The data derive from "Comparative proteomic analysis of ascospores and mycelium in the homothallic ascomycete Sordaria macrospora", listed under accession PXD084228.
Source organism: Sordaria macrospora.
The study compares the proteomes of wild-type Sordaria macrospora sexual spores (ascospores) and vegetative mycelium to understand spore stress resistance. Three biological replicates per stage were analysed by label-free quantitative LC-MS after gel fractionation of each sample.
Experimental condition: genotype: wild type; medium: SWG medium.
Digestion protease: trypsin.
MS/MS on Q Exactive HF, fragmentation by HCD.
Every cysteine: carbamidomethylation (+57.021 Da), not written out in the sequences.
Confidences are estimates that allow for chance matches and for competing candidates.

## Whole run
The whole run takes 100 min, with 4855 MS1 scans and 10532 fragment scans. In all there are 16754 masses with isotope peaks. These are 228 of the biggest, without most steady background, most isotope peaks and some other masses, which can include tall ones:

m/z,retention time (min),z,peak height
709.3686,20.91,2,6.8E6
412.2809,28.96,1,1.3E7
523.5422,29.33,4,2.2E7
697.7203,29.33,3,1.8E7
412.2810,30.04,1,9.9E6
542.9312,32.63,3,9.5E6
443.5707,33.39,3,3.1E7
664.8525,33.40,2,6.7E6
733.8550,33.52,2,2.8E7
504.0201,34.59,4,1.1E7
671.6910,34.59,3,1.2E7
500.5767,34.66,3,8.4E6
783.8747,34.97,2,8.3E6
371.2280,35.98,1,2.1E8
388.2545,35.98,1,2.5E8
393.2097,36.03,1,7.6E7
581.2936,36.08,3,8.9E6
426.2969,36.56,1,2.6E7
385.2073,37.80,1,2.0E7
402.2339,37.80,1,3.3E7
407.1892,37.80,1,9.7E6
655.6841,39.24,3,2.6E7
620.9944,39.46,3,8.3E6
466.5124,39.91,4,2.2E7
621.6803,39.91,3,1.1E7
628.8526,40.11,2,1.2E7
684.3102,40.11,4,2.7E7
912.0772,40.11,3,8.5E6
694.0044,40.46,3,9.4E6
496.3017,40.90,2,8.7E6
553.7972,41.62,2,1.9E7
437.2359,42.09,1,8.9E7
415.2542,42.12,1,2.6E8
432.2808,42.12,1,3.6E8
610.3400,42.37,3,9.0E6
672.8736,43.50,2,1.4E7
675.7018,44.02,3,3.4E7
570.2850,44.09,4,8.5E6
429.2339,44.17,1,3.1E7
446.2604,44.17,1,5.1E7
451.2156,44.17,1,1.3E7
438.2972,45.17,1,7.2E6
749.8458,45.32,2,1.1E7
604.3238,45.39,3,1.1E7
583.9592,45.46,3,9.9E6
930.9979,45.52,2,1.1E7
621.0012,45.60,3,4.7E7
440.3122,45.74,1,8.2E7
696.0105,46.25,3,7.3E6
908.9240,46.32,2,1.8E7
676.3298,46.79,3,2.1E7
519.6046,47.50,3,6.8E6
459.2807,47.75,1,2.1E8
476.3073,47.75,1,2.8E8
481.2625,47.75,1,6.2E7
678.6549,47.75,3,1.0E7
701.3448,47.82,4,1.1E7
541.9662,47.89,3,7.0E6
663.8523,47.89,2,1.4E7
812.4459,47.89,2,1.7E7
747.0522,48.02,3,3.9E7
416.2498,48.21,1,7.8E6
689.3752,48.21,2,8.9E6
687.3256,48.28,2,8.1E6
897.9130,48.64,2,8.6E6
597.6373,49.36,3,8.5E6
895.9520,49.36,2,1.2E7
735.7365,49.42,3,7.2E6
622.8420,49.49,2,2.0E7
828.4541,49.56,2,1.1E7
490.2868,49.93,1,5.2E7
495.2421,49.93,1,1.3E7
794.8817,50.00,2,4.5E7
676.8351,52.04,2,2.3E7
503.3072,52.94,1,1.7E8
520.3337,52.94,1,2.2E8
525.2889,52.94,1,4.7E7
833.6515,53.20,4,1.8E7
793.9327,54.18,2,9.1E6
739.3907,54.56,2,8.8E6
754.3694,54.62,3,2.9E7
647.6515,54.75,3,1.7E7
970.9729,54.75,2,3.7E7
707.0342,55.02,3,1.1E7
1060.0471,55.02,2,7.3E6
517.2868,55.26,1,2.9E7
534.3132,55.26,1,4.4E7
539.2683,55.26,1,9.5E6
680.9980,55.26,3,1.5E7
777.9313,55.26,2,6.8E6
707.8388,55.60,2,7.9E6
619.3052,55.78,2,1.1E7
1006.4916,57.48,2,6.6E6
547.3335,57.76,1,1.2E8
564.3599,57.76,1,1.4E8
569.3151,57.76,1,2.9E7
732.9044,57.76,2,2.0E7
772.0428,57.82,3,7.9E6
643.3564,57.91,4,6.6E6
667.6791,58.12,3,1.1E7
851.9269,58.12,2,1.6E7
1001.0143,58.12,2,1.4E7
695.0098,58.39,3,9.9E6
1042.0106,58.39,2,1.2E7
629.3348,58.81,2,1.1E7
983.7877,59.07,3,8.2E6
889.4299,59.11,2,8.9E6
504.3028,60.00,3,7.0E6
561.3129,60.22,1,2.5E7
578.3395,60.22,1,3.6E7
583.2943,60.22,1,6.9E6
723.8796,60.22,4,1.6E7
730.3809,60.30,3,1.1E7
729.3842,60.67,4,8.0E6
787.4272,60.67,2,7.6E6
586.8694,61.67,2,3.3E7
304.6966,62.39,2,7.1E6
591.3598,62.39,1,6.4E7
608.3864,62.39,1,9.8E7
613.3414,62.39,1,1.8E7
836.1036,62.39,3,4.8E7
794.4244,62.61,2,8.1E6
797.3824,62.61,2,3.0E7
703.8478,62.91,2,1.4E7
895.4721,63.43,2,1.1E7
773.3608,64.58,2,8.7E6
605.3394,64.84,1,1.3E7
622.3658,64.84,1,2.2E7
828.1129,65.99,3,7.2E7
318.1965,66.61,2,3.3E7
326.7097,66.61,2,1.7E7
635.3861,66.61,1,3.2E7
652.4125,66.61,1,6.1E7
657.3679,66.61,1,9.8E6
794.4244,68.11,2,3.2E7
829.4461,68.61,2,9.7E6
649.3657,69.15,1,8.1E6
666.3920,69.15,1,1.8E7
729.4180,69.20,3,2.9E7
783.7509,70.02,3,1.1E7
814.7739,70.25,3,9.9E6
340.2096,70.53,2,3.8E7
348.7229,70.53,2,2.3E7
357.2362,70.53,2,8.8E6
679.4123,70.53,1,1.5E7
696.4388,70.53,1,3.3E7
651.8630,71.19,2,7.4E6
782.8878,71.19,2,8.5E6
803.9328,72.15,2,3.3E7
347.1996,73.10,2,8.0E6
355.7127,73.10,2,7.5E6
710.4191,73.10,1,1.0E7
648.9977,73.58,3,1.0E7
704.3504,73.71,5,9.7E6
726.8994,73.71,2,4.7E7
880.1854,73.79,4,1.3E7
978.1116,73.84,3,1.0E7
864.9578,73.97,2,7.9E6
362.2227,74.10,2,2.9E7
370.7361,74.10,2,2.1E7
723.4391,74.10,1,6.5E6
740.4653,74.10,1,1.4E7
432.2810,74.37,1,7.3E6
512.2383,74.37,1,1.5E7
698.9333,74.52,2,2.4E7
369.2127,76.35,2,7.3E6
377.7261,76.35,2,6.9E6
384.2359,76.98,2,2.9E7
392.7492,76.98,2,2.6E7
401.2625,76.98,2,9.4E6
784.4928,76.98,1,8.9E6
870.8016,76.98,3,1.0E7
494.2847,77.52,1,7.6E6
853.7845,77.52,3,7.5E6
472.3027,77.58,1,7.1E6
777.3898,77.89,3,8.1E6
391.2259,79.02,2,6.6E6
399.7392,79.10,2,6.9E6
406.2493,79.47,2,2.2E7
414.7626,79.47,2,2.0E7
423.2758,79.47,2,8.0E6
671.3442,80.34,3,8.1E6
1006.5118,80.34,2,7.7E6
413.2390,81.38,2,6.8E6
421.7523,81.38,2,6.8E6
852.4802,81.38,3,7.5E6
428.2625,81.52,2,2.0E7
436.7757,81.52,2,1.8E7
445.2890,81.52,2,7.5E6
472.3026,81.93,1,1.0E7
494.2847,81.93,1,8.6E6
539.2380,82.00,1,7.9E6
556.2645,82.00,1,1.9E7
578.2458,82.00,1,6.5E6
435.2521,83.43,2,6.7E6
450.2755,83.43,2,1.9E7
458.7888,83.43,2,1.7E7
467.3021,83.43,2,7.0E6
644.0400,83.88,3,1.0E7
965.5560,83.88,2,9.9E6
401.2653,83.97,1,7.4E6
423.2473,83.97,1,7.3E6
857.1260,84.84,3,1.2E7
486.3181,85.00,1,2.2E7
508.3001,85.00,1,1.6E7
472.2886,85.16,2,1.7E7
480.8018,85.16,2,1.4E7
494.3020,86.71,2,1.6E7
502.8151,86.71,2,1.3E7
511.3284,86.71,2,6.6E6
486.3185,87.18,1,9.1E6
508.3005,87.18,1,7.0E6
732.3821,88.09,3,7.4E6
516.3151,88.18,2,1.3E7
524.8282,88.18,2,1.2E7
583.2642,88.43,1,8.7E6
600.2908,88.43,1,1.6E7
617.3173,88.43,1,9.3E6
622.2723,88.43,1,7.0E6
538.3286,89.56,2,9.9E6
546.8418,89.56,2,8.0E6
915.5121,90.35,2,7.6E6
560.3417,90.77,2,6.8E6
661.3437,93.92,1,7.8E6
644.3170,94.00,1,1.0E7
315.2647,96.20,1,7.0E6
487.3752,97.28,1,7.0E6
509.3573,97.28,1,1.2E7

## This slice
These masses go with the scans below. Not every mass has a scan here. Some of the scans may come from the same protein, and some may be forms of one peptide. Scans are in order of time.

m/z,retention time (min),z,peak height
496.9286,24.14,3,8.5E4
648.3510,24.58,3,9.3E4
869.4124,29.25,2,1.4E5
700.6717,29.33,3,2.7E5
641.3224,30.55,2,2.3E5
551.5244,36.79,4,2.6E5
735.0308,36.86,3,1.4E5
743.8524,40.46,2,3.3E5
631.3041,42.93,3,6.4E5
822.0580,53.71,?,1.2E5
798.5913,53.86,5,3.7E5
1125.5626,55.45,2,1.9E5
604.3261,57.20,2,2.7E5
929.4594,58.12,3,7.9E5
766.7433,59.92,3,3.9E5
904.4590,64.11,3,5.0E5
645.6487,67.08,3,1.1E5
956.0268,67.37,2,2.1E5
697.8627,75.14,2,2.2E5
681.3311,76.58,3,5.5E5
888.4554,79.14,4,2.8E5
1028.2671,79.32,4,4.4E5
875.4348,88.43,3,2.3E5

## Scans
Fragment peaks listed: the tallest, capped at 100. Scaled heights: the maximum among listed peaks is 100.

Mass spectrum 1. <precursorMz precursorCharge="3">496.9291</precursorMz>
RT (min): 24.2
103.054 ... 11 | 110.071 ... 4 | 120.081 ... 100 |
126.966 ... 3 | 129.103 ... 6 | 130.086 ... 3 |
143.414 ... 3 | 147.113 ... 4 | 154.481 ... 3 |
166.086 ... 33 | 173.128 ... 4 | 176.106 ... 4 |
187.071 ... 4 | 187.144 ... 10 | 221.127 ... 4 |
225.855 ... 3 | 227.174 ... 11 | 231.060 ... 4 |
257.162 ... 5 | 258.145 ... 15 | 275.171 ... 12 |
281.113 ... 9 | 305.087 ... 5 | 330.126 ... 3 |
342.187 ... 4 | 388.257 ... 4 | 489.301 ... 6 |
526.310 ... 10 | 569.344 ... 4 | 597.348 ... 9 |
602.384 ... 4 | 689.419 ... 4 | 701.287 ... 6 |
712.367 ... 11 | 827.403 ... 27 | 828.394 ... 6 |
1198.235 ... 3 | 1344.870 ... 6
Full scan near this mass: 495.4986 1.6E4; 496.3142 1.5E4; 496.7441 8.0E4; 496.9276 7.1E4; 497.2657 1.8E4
Annotation:
immonium H	110.071
immonium F	120.081
y1-H2O	129.103
y1-NH3	130.086
y1	147.113
internal GE	187.071
a2	221.127
y2-H2O	257.162
y2-NH3	258.145
y2	275.171
y3	388.257
y4	489.301
y5	602.384
y6	689.419
b6	701.287
Best candidate: FTEHGEVSLTIQK
Match confidence: almost certain

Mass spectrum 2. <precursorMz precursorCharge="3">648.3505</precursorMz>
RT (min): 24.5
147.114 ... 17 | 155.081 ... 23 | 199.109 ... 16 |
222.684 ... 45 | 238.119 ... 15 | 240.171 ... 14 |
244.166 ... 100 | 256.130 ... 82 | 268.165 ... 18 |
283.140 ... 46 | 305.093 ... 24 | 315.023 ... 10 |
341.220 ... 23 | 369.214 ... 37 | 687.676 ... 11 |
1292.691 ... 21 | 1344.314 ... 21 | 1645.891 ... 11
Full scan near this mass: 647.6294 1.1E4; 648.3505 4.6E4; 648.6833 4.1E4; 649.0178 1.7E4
Annotation:
y1	147.114
internal PG	155.081
b2	199.109
b3-H2O	238.119
y2	244.166
b3	256.130
internal PGL	268.165
internal PGQ	283.140
a4	341.220
b4	369.214
y12	1292.691
Best candidate: TPGLPGQPQTQGHLSTVPK
Match confidence: highly likely

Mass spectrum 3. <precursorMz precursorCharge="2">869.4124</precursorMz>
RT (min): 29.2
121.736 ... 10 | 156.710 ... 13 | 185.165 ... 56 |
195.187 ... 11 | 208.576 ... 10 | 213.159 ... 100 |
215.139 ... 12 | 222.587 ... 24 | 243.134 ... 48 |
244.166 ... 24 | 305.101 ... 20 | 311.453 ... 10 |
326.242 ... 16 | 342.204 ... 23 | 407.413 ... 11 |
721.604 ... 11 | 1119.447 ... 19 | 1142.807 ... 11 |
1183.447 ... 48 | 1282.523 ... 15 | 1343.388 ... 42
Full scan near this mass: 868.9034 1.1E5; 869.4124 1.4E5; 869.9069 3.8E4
Annotation:
a2	185.165
b2	213.159
internal LE-CO	215.139
internal LE	243.134
y2	244.166
b3	326.242
internal VLE	342.204
y9-CH4SO	1119.447
y9	1183.447
y10	1282.523
Best candidate: IVLEVCCEQM[+15.9949]TNPK at M+1
Match confidence: highly likely

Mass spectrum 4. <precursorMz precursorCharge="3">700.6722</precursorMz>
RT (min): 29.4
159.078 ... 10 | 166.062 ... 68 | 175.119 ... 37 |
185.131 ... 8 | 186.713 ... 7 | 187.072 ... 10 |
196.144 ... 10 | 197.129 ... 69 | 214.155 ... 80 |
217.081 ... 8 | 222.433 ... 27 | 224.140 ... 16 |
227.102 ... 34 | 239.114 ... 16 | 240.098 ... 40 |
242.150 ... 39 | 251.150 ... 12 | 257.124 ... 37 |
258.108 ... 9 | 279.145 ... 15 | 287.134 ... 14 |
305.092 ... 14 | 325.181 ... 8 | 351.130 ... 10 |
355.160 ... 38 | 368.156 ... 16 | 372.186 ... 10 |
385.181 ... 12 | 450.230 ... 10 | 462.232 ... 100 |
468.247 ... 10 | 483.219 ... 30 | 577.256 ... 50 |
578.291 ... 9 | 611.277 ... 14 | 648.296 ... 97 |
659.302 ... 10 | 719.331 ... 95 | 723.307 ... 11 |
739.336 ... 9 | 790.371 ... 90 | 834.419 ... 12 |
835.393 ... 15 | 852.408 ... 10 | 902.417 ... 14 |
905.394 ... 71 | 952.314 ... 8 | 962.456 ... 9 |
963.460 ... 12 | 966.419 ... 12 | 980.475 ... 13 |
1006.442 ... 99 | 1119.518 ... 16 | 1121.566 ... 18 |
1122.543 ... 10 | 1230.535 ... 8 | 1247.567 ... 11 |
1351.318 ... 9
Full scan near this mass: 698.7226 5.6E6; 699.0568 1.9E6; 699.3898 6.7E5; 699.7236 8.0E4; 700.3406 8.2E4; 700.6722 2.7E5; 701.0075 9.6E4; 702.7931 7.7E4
Annotation:
internal SA	159.078
y1	175.119
internal DA	187.072
a2	214.155
internal TD	217.081
b2-H2O	224.140
internal PE	227.102
internal EQ-H2O	240.098
b2	242.150
internal QQ	257.124
internal EQ	258.108
y2-NH3	287.134
internal PEQ	355.160
internal QQQ	385.181
b4-H2O	450.230
y4	462.232
b4	468.247
internal PEQQ	483.219
y5	577.256
b5-H2O	578.291
internal PEQQQ	611.277
y6	648.296
y7	719.331
internal PEQQQQ	739.336
y8	790.371
b7-H2O	834.419
b7-NH3	835.393
b7	852.408
y9	905.394
b8-H2O	962.456
b8-NH3	963.460
b8	980.475
y10	1006.442
y11	1119.518
y12-NH3	1230.535
y12	1247.567
Best candidate: QLPEQQQQLTDAAADSAER at M+1
Match confidence: almost certain

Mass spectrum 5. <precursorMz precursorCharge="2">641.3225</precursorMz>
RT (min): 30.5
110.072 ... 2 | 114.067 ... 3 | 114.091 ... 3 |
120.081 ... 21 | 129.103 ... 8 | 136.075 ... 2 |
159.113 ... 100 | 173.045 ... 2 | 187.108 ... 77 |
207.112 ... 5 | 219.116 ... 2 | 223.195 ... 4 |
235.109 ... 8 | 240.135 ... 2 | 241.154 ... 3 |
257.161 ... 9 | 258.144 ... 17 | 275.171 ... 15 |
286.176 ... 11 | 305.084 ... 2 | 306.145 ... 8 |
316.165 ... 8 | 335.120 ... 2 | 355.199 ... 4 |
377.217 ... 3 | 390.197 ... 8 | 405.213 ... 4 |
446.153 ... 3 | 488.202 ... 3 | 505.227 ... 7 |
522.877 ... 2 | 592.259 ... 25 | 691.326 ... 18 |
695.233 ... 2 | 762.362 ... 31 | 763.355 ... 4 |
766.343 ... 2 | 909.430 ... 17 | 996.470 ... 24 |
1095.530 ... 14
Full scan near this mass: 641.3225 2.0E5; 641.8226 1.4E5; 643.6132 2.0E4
Annotation:
immonium F	120.081
y1-H2O	129.103
a2	159.113
b2	187.108
internal SF-CO	207.112
internal SF	235.109
y2-H2O	257.161
y2-NH3	258.144
y2	275.171
b3	286.176
internal SFA	306.145
b4-H2O	355.199
y3	390.197
internal VSFA	405.213
internal SDDQ	446.153
y4-NH3	488.202
y4	505.227
y5	592.259
y6	691.326
y7	762.362
y8	909.430
y9	996.470
y10	1095.530
Best candidate: SVVSFAVSDDQK
Match confidence: almost certain

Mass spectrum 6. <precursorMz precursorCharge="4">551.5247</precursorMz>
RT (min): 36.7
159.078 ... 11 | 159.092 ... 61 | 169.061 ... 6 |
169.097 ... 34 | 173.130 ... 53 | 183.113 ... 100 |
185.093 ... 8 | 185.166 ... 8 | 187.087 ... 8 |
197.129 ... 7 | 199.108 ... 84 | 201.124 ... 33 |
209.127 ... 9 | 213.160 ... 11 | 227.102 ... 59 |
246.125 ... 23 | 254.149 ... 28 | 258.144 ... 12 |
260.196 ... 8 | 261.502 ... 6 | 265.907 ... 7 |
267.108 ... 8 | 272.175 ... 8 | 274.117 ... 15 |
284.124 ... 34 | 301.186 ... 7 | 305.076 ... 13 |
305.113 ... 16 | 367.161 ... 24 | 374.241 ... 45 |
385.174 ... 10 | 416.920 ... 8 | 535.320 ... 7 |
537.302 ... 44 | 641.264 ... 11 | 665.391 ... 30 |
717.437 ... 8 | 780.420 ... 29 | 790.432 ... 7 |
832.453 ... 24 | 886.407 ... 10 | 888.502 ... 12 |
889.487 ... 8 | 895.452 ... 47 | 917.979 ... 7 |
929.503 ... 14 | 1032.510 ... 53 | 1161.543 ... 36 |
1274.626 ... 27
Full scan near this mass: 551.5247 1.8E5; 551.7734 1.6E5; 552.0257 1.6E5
Annotation:
immonium W	159.092
internal AP	169.097
a2	173.130
b2-H2O	183.113
internal PE-CO	199.108
b2	201.124
internal PE	227.102
internal SW-CO	246.125
b3-H2O	254.149
y2	260.196
internal EH	267.108
internal SW	274.117
internal PEG	284.124
y4	374.241
internal SAPE	385.174
y5	537.302
y6	665.391
y7	780.420
y8	895.452
y9	1032.510
y10	1161.543
y11	1274.626
Best candidate: LSAPEGTSWLEHDDKYGGLK
Match confidence: almost certain

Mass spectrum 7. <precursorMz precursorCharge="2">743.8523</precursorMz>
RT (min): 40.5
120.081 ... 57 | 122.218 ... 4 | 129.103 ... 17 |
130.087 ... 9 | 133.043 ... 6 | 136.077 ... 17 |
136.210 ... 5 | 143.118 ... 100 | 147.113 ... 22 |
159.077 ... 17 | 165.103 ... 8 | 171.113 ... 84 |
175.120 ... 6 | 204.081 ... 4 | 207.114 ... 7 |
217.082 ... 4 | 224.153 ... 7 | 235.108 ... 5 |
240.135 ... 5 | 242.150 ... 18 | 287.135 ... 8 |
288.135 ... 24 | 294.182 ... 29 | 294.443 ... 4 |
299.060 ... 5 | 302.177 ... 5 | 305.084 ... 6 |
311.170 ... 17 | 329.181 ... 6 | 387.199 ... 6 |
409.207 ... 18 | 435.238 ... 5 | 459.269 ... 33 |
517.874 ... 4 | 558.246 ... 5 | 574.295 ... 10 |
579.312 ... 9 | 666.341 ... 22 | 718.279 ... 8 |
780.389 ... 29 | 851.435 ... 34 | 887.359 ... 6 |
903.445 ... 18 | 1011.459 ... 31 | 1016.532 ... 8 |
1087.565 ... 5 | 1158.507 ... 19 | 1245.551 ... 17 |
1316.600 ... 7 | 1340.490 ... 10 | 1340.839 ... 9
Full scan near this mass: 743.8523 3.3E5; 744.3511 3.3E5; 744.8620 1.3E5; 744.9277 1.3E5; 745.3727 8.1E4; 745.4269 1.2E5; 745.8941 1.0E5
Annotation:
immonium F	120.081
y1-H2O	129.103
y1-NH3	130.087
immonium C(cam)	133.043
a2	143.118
y1	147.113
internal AS	159.077
b2	171.113
internal SF-CO	207.114
internal SF	235.108
b3	242.150
y2	294.182
b4-H2O	311.170
b4	329.181
y3	409.207
y5	579.312
y6	666.341
y7	780.389
y8	851.435
y9	1011.459
y10	1158.507
y11	1245.551
y12	1316.600
Best candidate: AVASFCANSGIDFK
Match confidence: almost certain

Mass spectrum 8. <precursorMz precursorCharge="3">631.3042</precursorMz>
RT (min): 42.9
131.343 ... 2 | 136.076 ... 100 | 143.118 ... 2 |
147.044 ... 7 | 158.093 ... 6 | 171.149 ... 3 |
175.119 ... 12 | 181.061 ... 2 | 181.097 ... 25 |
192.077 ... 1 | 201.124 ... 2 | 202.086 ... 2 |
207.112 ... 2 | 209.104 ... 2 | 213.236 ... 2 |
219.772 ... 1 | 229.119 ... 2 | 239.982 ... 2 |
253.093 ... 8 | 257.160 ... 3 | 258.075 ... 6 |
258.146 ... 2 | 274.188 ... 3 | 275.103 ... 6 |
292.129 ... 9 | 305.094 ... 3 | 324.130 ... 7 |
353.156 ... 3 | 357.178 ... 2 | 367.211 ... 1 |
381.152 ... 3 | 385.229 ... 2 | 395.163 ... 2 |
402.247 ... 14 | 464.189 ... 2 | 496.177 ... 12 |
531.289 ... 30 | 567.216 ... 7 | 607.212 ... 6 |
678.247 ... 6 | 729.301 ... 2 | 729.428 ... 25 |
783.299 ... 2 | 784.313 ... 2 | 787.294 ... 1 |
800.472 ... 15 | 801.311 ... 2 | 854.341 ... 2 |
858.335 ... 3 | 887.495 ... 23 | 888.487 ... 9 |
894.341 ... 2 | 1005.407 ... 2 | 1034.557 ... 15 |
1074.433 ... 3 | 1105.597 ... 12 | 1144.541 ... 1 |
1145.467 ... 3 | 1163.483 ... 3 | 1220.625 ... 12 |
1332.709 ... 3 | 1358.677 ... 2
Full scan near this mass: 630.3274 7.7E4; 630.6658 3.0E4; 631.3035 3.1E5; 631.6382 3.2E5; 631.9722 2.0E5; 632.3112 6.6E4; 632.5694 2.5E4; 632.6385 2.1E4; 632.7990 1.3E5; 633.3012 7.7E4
Annotation:
immonium Y	136.076
y1-NH3	158.093
y1	175.119
internal VE-CO	201.124
internal AH	209.104
internal VE	229.119
internal HD	253.093
y2-NH3	257.160
internal SAV	258.146
y2	274.188
b2-NH3	275.103
b2	292.129
internal DAH	324.130
internal VEQ	357.178
internal GDAH	381.152
y3	402.247
y4	531.289
y6	729.428
b7	787.294
y7	800.472
b8	858.335
y8	887.495
b9	1005.407
y9	1034.557
b10-H2O	1074.433
y10	1105.597
b11-H2O	1145.467
b11	1163.483
y11	1220.625
Best candidate: YQGDAHDAFSAVVEQVR
Match confidence: almost certain

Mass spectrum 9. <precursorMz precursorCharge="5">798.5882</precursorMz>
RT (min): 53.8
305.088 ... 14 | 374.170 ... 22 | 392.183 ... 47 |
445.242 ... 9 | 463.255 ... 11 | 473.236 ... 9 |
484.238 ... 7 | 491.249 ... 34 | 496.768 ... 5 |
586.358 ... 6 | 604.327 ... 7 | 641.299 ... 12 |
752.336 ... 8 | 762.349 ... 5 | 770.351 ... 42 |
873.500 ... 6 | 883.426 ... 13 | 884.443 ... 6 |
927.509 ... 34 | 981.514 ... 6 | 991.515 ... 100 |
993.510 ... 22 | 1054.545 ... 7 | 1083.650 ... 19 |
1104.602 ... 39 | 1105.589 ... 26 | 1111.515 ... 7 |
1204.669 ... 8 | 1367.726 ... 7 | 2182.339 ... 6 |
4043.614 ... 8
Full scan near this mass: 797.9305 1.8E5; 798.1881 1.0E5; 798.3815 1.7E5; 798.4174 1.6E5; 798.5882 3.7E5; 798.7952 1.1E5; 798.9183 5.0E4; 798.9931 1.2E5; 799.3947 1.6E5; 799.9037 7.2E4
Annotation:
b5	641.299
b6-H2O	752.336
b6	770.351
b7	883.426
y20²⁺	1111.515
Best candidate: EHNFLELQSAPAVSELSAESEAAEVKETEEDVKQDK at M+2
Match confidence: about even

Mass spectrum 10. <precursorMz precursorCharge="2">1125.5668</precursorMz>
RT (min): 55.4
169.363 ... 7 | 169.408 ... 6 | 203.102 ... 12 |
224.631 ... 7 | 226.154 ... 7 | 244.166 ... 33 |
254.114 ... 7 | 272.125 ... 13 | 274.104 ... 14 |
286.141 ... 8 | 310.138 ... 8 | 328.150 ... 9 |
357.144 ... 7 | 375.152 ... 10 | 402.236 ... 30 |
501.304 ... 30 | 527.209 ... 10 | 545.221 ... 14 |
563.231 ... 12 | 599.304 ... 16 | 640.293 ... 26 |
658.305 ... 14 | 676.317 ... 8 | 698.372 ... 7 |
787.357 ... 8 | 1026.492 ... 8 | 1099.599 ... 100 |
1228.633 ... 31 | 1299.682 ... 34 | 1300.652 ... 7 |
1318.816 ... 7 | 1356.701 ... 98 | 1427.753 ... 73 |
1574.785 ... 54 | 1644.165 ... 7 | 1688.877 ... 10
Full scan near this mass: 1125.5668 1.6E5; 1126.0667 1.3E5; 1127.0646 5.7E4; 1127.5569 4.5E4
Annotation:
internal TT	203.102
y2-H2O	226.154
y2	244.166
b3-H2O	272.125
internal TGD	274.104
internal GDL	286.141
internal EPT-H2O	310.138
internal EPT	328.150
internal TTGD	375.152
y4	402.236
y5	501.304
b6-H2O	545.221
b6	563.231
internal PTESAL	599.304
b7-H2O	658.305
b7	676.317
y11	1099.599
y12	1228.633
y13	1299.682
y14	1356.701
y15	1427.753
Best candidate: STTTGDLFAGAEPTESALVSAPK
Match confidence: highly likely

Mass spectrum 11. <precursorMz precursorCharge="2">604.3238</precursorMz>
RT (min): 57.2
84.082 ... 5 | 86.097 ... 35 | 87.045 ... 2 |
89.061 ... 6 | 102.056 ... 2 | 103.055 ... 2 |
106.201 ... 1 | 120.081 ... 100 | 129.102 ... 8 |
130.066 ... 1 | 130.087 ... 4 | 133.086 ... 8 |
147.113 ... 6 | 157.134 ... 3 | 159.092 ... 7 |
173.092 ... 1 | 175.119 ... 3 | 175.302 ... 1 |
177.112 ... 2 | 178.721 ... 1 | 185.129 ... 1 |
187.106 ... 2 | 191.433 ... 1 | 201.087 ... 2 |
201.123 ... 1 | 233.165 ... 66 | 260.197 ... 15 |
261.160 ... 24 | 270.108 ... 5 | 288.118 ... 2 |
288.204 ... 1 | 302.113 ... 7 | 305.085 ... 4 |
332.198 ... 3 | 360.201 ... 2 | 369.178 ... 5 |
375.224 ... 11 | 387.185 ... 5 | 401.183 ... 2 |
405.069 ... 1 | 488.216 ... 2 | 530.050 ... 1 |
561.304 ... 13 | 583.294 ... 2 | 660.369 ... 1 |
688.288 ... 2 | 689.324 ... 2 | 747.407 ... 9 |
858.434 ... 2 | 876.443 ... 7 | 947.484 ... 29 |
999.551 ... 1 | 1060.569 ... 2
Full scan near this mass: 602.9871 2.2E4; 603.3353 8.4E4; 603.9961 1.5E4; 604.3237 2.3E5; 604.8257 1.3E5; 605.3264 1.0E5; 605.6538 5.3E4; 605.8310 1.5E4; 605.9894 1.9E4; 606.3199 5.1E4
Annotation:
immonium K-NH3	84.082
immonium L/I	86.097
immonium E	102.056
immonium F	120.081
y1-H2O	129.102
y1-NH3	130.087
y1	147.113
internal LA-CO	157.134
immonium W	159.092
internal AE-CO	173.092
internal LA	185.129
internal SV	187.106
internal AE	201.087
a2	233.165
y2	260.197
b2	261.160
internal AES-H2O	270.108
internal AES	288.118
internal WD	302.113
b3	332.198
y3	375.224
internal AESV	387.185
internal VWD	401.183
internal SVWD	488.216
y4	561.304
y5	660.369
y6	747.407
y7-H2O	858.434
y7	876.443
y8	947.484
y9	1060.569
Best candidate: FLAESVWDLK
Match confidence: almost certain

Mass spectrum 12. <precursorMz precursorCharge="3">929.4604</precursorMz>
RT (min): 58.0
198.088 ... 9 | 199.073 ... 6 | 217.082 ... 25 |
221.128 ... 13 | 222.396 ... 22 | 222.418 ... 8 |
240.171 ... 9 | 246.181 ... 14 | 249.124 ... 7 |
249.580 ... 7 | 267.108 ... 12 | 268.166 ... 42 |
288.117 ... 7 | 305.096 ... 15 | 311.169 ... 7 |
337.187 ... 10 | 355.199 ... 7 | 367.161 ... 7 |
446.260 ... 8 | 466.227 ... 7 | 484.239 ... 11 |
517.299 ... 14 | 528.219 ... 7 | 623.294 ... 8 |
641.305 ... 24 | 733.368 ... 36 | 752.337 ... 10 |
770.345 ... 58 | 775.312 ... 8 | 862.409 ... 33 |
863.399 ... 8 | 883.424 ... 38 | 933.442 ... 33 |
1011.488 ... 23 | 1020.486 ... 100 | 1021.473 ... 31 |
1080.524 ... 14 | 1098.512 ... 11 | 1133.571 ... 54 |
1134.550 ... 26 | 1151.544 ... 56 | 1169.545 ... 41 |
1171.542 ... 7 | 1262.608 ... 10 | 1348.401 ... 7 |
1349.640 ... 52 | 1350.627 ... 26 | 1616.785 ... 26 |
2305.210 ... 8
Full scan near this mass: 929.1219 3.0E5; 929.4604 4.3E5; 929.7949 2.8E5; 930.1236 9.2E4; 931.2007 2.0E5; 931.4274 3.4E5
Annotation:
internal SE-H2O	199.073
internal SE	217.082
y2	246.181
b2	267.108
internal PAV	268.166
internal SAE	288.117
internal PAVS	355.199
y4	446.260
internal PAVSE	484.239
y5	517.299
b4	528.219
b5-H2O	623.294
b5	641.305
y7	733.368
b6-H2O	752.337
b6	770.345
y8	862.409
b7	883.424
y9	933.442
b8	1011.488
y10	1020.486
b9-H2O	1080.524
b9	1098.512
y11	1133.571
b10-H2O	1151.544
b10	1169.545
y12	1262.608
y13	1349.640
y16	1616.785
Best candidate: EHNFLELQSAPAVSELSAESEAAEVK at M+1
Match confidence: almost certain

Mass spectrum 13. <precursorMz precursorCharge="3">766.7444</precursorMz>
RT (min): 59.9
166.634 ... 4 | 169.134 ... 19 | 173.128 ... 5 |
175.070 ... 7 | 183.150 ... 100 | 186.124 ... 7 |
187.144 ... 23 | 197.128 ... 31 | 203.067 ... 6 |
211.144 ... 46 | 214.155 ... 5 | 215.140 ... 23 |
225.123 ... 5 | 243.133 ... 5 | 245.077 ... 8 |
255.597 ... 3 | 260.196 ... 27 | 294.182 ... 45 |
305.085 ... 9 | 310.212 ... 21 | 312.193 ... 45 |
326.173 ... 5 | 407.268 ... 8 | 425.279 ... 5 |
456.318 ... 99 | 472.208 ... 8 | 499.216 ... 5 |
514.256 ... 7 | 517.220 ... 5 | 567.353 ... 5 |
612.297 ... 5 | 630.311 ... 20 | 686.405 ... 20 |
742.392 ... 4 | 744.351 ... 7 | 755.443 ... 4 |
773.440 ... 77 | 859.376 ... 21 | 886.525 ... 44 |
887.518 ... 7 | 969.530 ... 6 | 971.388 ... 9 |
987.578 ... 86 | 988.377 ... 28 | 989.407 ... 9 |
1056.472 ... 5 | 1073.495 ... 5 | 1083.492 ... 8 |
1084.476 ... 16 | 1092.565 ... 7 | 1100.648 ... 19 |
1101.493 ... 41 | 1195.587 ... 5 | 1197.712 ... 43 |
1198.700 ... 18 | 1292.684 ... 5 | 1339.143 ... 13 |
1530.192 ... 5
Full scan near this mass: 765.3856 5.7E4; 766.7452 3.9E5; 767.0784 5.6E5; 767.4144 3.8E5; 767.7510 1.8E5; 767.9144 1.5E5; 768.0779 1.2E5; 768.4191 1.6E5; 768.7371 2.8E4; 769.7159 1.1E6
Annotation:
internal PV-CO	169.134
a2	175.070
internal LP-CO	183.150
internal GK	186.124
internal IT-CO	187.144
internal PV	197.128
b2	203.067
internal LP	211.144
internal IT	215.140
internal EL-H2O	225.123
internal EL	243.133
internal DE	245.077
y2	260.196
internal PIT-H2O	294.182
internal PVI	310.212
internal PIT	312.193
internal EPV	326.173
internal LPIT	425.279
y4	456.318
b5-H2O	499.216
b5	517.220
y5-H2O	567.353
b6-H2O	612.297
b6	630.311
y6	686.405
b7	744.351
y7-H2O	755.443
y7	773.440
b8	859.376
y8	886.525
b9-NH3	971.388
y9	987.578
b10-H2O	1083.492
b10-NH3	1084.476
y10	1100.648
b10	1101.493
y11	1197.712
Best candidate: DSGKELNDELPITLSTEPVIK
Match confidence: almost certain

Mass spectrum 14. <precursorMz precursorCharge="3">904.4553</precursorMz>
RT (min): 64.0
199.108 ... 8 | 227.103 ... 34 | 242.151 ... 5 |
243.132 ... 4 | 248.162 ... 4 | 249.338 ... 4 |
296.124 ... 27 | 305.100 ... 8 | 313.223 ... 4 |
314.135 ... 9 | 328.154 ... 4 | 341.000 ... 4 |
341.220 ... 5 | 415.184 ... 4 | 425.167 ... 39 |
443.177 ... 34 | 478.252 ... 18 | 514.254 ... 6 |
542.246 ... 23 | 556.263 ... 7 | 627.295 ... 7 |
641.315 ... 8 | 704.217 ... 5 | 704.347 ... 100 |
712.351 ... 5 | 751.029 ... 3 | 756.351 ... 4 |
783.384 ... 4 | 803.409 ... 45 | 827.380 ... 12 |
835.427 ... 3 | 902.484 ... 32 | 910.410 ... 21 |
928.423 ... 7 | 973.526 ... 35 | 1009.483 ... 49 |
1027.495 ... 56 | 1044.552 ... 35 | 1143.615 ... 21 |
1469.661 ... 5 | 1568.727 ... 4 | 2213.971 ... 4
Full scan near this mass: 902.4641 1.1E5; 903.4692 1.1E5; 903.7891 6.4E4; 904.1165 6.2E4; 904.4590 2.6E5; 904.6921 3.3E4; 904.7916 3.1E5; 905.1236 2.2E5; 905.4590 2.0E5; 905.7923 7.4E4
Annotation:
internal PE-CO	199.108
internal PE	227.103
internal VAA	242.151
internal EL	243.132
y2	248.162
internal PSE-H2O	296.124
internal PSE	314.135
internal VVAA	341.220
internal PESE	443.177
y4	478.252
internal PESEV	542.246
internal PSELE	556.263
b6	627.295
internal PESEVV	641.315
y6	704.347
y7	803.409
b8	827.380
y8	902.484
b9-H2O	910.410
b9	928.423
y9	973.526
b10-H2O	1009.483
b10	1027.495
y10	1044.552
y11	1143.615
b14	1469.661
b15	1568.727
Best candidate: APSELEAETVPESEVVAAVVPETETK
Match confidence: almost certain

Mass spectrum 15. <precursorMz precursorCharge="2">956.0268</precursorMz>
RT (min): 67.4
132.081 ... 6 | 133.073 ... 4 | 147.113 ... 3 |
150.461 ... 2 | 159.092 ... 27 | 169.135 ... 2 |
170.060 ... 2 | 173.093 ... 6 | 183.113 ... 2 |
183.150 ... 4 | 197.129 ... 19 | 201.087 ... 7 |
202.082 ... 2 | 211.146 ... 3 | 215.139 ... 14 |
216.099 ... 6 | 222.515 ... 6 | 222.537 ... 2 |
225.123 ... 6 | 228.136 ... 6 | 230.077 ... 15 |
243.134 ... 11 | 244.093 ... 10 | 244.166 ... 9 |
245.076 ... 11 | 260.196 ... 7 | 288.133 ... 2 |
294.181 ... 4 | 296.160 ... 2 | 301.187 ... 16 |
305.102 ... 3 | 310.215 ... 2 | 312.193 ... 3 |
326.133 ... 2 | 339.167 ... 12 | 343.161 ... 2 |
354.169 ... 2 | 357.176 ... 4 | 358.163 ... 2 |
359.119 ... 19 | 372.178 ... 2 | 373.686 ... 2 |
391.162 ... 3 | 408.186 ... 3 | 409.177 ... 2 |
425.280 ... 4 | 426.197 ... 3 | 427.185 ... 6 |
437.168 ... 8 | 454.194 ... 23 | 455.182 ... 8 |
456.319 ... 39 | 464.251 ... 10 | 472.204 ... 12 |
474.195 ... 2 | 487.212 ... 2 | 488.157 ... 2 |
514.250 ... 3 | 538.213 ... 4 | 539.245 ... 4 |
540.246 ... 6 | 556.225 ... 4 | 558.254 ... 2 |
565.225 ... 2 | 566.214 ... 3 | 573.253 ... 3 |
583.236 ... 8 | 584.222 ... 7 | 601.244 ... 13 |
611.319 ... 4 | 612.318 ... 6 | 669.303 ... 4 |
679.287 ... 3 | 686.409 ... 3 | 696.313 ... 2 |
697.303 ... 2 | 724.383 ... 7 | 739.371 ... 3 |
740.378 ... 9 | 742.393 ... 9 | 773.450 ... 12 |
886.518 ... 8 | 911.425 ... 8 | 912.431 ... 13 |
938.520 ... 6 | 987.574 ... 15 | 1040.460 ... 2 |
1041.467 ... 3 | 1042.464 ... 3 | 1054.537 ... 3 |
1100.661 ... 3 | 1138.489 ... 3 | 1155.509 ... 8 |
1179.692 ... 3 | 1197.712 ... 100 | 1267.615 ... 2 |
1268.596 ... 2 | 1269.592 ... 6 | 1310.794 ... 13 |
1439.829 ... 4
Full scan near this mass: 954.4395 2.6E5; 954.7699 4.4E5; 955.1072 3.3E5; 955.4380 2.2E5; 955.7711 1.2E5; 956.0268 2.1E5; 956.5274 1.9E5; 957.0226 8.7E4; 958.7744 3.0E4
Compared with scan 13, the neutral mass is about 387.17 Da lighter. Recurring here: scan 13's y2, y4, y6, y7, y8, y9, y10 and y11. Moved by the same mass: scan 13's b6 to 243.134 (b2 here), b7 to 357.176 (b3 here), b8 to 472.204 (b4 here).
Annotation:
y1	147.113
internal PV-CO	169.135
internal LP-CO	183.150
internal PV	197.129
internal ND-CO	202.082
internal LP	211.146
a2	215.139
b2-H2O	225.123
internal LN	228.136
internal ND	230.077
b2	243.134
internal DE	245.076
y2	260.196
internal PIT-H2O	294.181
internal PVI	310.215
internal PIT	312.193
b3-H2O	339.167
internal LND	343.161
b3	357.176
internal DEL	358.163
internal NDE	359.119
b4-H2O	454.194
b4-NH3	455.182
y4	456.319
b4	472.204
a5	573.253
b5-H2O	583.236
b5-NH3	584.222
b5	601.244
y6	686.409
b6-H2O	696.313
b6-NH3	697.303
y7	773.450
y8	886.518
y9	987.574
y10	1100.661
y11-H2O	1179.692
y11	1197.712
y12	1310.794
y13	1439.829
Best candidate: ELNDELPITLSTEPVIK
Match confidence: almost certain
Probable second peptide in the scan: EALNEFTASTGGTWELNEGDGAFYGPK, charge 3, m/z 954.44; its peaks: b2 201.087, y2 244.166, y3 301.187, y4 464.251, y5 611.319, y9 911.425

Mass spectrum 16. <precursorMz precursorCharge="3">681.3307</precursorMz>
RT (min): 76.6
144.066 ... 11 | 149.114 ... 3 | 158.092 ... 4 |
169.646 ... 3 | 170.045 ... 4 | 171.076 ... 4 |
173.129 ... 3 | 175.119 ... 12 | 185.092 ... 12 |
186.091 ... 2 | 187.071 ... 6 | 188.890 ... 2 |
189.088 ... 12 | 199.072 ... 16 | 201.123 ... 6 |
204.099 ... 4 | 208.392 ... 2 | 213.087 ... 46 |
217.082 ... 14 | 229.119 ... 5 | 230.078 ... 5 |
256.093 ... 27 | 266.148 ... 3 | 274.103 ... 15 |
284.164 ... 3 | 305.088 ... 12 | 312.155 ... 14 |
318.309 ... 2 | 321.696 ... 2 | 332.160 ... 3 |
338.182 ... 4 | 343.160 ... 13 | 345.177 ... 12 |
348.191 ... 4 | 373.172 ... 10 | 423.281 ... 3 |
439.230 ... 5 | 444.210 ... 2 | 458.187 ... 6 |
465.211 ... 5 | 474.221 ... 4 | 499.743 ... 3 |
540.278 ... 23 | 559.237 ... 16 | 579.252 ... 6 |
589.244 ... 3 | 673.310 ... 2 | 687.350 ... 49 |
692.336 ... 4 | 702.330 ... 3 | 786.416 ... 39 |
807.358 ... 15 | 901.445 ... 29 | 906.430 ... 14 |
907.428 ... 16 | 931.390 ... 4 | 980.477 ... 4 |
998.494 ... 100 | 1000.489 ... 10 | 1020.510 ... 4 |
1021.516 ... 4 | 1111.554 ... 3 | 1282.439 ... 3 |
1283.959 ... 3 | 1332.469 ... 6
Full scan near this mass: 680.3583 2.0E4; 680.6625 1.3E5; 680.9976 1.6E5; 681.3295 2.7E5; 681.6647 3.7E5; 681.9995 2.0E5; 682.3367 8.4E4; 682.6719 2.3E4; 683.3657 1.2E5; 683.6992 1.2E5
Annotation:
y1-NH3	158.092
internal VT-CO	173.129
y1	175.119
internal PD-CO	185.092
a2	189.088
b2-H2O	199.072
internal VT	201.123
internal PD	213.087
b2	217.082
internal DL	229.119
internal ND	230.078
b3-H2O	256.093
b3	274.103
internal PDV	312.155
y2	338.182
internal DLN	343.160
a4	345.177
internal VFT	348.191
b4	373.172
y3	439.230
internal TDLN	444.210
internal DLND	458.187
b5	474.221
y4	540.278
b6	589.244
y5	687.350
b7	702.330
y6	786.416
y7	901.445
y8-H2O	980.477
y8	998.494
Best candidate: DTGVTDLNDLPDVFTTYR
Match confidence: almost certain

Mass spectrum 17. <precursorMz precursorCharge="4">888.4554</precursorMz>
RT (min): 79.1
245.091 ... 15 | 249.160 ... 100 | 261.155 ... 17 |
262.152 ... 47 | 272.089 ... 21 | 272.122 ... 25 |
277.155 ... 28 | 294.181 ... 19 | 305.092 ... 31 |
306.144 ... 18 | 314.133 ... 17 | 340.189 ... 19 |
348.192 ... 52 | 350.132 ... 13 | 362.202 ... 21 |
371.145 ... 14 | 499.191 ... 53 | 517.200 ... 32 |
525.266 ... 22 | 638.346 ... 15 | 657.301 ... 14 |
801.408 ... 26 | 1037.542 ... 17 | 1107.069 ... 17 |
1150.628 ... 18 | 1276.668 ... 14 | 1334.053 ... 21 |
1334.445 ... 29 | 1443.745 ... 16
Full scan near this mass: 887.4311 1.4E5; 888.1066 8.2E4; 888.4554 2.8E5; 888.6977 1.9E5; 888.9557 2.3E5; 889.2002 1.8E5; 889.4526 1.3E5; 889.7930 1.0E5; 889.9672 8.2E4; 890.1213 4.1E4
Annotation:
a2	249.160
y2	261.155
b2	277.155
internal YAA	306.144
internal SPE	314.133
b3	348.192
internal AYD	350.132
y3	362.202
y4	525.266
y5	638.346
y6	801.408
y8	1037.542
y19²⁺	1107.069
y9	1150.628
y22²⁺	1276.668
Best candidate: LYAAYDSQSPELPTISEEIGHVIVHYLYTNK
Match confidence: highly likely

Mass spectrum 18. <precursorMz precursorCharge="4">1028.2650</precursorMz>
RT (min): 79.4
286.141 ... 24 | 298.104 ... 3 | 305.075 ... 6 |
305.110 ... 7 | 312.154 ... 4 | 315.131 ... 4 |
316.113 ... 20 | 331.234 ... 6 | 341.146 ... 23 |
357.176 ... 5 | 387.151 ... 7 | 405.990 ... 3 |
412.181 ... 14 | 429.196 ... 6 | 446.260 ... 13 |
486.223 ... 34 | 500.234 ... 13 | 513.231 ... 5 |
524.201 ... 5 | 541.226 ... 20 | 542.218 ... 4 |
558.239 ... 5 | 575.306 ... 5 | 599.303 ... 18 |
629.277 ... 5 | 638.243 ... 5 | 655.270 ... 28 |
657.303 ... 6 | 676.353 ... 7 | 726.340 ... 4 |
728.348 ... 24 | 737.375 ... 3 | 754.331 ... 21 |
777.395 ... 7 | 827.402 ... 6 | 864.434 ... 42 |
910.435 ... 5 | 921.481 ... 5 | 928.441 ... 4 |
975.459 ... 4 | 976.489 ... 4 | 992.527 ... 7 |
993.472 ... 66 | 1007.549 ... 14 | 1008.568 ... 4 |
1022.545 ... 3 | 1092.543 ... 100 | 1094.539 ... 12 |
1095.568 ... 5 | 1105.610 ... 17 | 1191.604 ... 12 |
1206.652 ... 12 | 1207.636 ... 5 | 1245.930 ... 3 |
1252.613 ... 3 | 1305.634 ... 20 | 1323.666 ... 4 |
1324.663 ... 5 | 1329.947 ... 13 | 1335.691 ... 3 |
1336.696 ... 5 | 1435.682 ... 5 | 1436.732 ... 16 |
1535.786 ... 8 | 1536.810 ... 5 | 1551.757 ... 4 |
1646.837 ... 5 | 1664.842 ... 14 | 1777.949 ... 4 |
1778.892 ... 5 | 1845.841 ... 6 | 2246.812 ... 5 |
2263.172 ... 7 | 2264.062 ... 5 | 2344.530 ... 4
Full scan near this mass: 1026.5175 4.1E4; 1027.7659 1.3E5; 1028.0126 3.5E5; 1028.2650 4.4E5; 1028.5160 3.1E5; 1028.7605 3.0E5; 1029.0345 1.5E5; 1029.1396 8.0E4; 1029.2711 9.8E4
Annotation:
b3	286.141
internal DAE-H2O	298.104
internal ENA	315.131
internal DAE	316.113
y3	331.234
internal PEN	341.146
b4	357.176
internal PENA	412.181
internal DAEI	429.196
y4	446.260
b5	486.223
internal PENAE	541.226
y5	575.306
b6	599.303
internal PENAEN	655.270
y6	676.353
b7	728.348
internal PNQFLH	737.375
y7	777.395
b8	827.402
y8	864.434
b9-H2O	910.435
y9-H2O	975.459
y9	993.472
y10	1092.543
y30³⁺	1094.539
y11	1191.604
y12	1305.634
y17	1845.841
b21	2263.172
Best candidate: AVDAEIEVTETPNQFLHLAAIPENAENVVESTTEDALK at M+2
Match confidence: more likely than not
Competing matches: AVDAEIEVTETPNQFLHLAAIPENAEN[+0.9840]VVESTTEDALK at M+1 [less likely]
The 1 Da shift has two readings: isotope or deamidation.

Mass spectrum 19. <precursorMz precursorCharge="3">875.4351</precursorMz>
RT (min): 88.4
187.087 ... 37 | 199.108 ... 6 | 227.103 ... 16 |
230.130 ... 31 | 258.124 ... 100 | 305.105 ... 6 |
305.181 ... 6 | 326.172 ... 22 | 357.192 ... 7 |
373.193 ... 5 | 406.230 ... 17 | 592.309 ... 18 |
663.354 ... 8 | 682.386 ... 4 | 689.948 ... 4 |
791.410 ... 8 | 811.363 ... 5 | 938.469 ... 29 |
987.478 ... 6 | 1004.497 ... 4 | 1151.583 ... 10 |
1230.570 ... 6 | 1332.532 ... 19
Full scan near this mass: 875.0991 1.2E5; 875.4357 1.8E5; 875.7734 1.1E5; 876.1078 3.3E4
Annotation:
internal PE-CO	199.108
internal PE	227.103
a2	230.130
b2	258.124
y3	305.181
internal VPE	326.172
b3	357.192
y4	406.230
y5	592.309
y6	663.354
y7	791.410
y8	938.469
b9	987.478
y10	1151.583
b11	1230.570
Best candidate: AWVPEVASFENLENVFQAWTASK at M+1
Match confidence: highly likely

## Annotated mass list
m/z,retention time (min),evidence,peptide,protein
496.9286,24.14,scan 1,FTEHGEVSLTIQK,histidine kinase (A0A8S8ZHC5)
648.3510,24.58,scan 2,TPGLPGQPQTQGHLSTVPK,Uncharacterized protein (A0A8S8ZES2)
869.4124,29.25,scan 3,IVLEVCCEQM[+15.9949]TNPK at M+1,Uncharacterized protein (A0A8S8ZES2)
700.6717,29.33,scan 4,QLPEQQQQLTDAAADSAER at M+1,Uncharacterized protein (A0A8S8ZES2)
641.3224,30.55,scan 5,SVVSFAVSDDQK,Uncharacterized protein (A0A8S8ZES2)
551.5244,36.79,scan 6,LSAPEGTSWLEHDDKYGGLK,Heterokaryon incompatibility domain-containing protein (A0A8S8ZHQ2)
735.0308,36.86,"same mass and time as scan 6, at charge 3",LSAPEGTSWLEHDDKYGGLK,Heterokaryon incompatibility domain-containing protein (A0A8S8ZHQ2)
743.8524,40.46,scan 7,AVASFCANSGIDFK,Cryptochrome DASH (A0A8S8ZWB4)
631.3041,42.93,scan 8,YQGDAHDAFSAVVEQVR,Heterokaryon incompatibility domain-containing protein (A0A8S8ZHQ2)
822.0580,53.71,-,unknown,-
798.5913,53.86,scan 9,EHNFLELQSAPAVSELSAESEAAEVKETEEDVKQDK at M+2 (uncertain),"Uncharacterized protein (A0A8S8ZES2), if the peptide is right"
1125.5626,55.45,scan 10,STTTGDLFAGAEPTESALVSAPK,Uncharacterized protein (A0A8S8ZES2)
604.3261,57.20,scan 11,FLAESVWDLK,Cryptochrome DASH (A0A8S8ZWB4)
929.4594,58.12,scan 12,EHNFLELQSAPAVSELSAESEAAEVK at M+1,Uncharacterized protein (A0A8S8ZES2)
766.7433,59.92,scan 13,DSGKELNDELPITLSTEPVIK,Uncharacterized protein (A0A8S8ZES2)
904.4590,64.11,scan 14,APSELEAETVPESEVVAAVVPETETK,Uncharacterized protein (A0A8S8ZES2)
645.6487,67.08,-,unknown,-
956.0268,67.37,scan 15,ELNDELPITLSTEPVIK,Uncharacterized protein (A0A8S8ZES2)
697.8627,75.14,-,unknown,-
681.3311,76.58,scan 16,DTGVTDLNDLPDVFTTYR,Cryptochrome DASH (A0A8S8ZWB4)
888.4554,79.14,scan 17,LYAAYDSQSPELPTISEEIGHVIVHYLYTNK,Uncharacterized protein (A0A8S8ZES2)
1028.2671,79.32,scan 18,AVDAEIEVTETPNQFLHLAAIPENAENVVESTTEDALK at M+2 (uncertain),"Uncharacterized protein (A0A8S8ZES2), if the peptide is right"
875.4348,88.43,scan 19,AWVPEVASFENLENVFQAWTASK at M+1,Cryptochrome DASH (A0A8S8ZWB4)

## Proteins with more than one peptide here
- Scans 2, 3, 4, 5, 10, 12, 13, 14, 15 and 17: 10 peptides of Uncharacterized protein (SMACR_08204, A0A8S8ZES2). These scans cover residues 12-30, 70-100, 215-228, 301-326, 336-356, 393-418, 504-522, 543-554 and 574-596 of its 639 residues. Scans 9 and 18 may belong here too.
- Scans 6 and 8: 2 peptides of Heterokaryon incompatibility domain-containing protein (SMACR_08522, A0A8S8ZHQ2). These scans cover residues 148-167 and 566-582 of its 858 residues.
- Scans 7, 11, 16 and 19: 4 peptides of Cryptochrome DASH (SMACR_01274, A0A8S8ZWB4). These scans cover residues 83-92, 146-159, 172-189 and 519-541 of its 748 residues.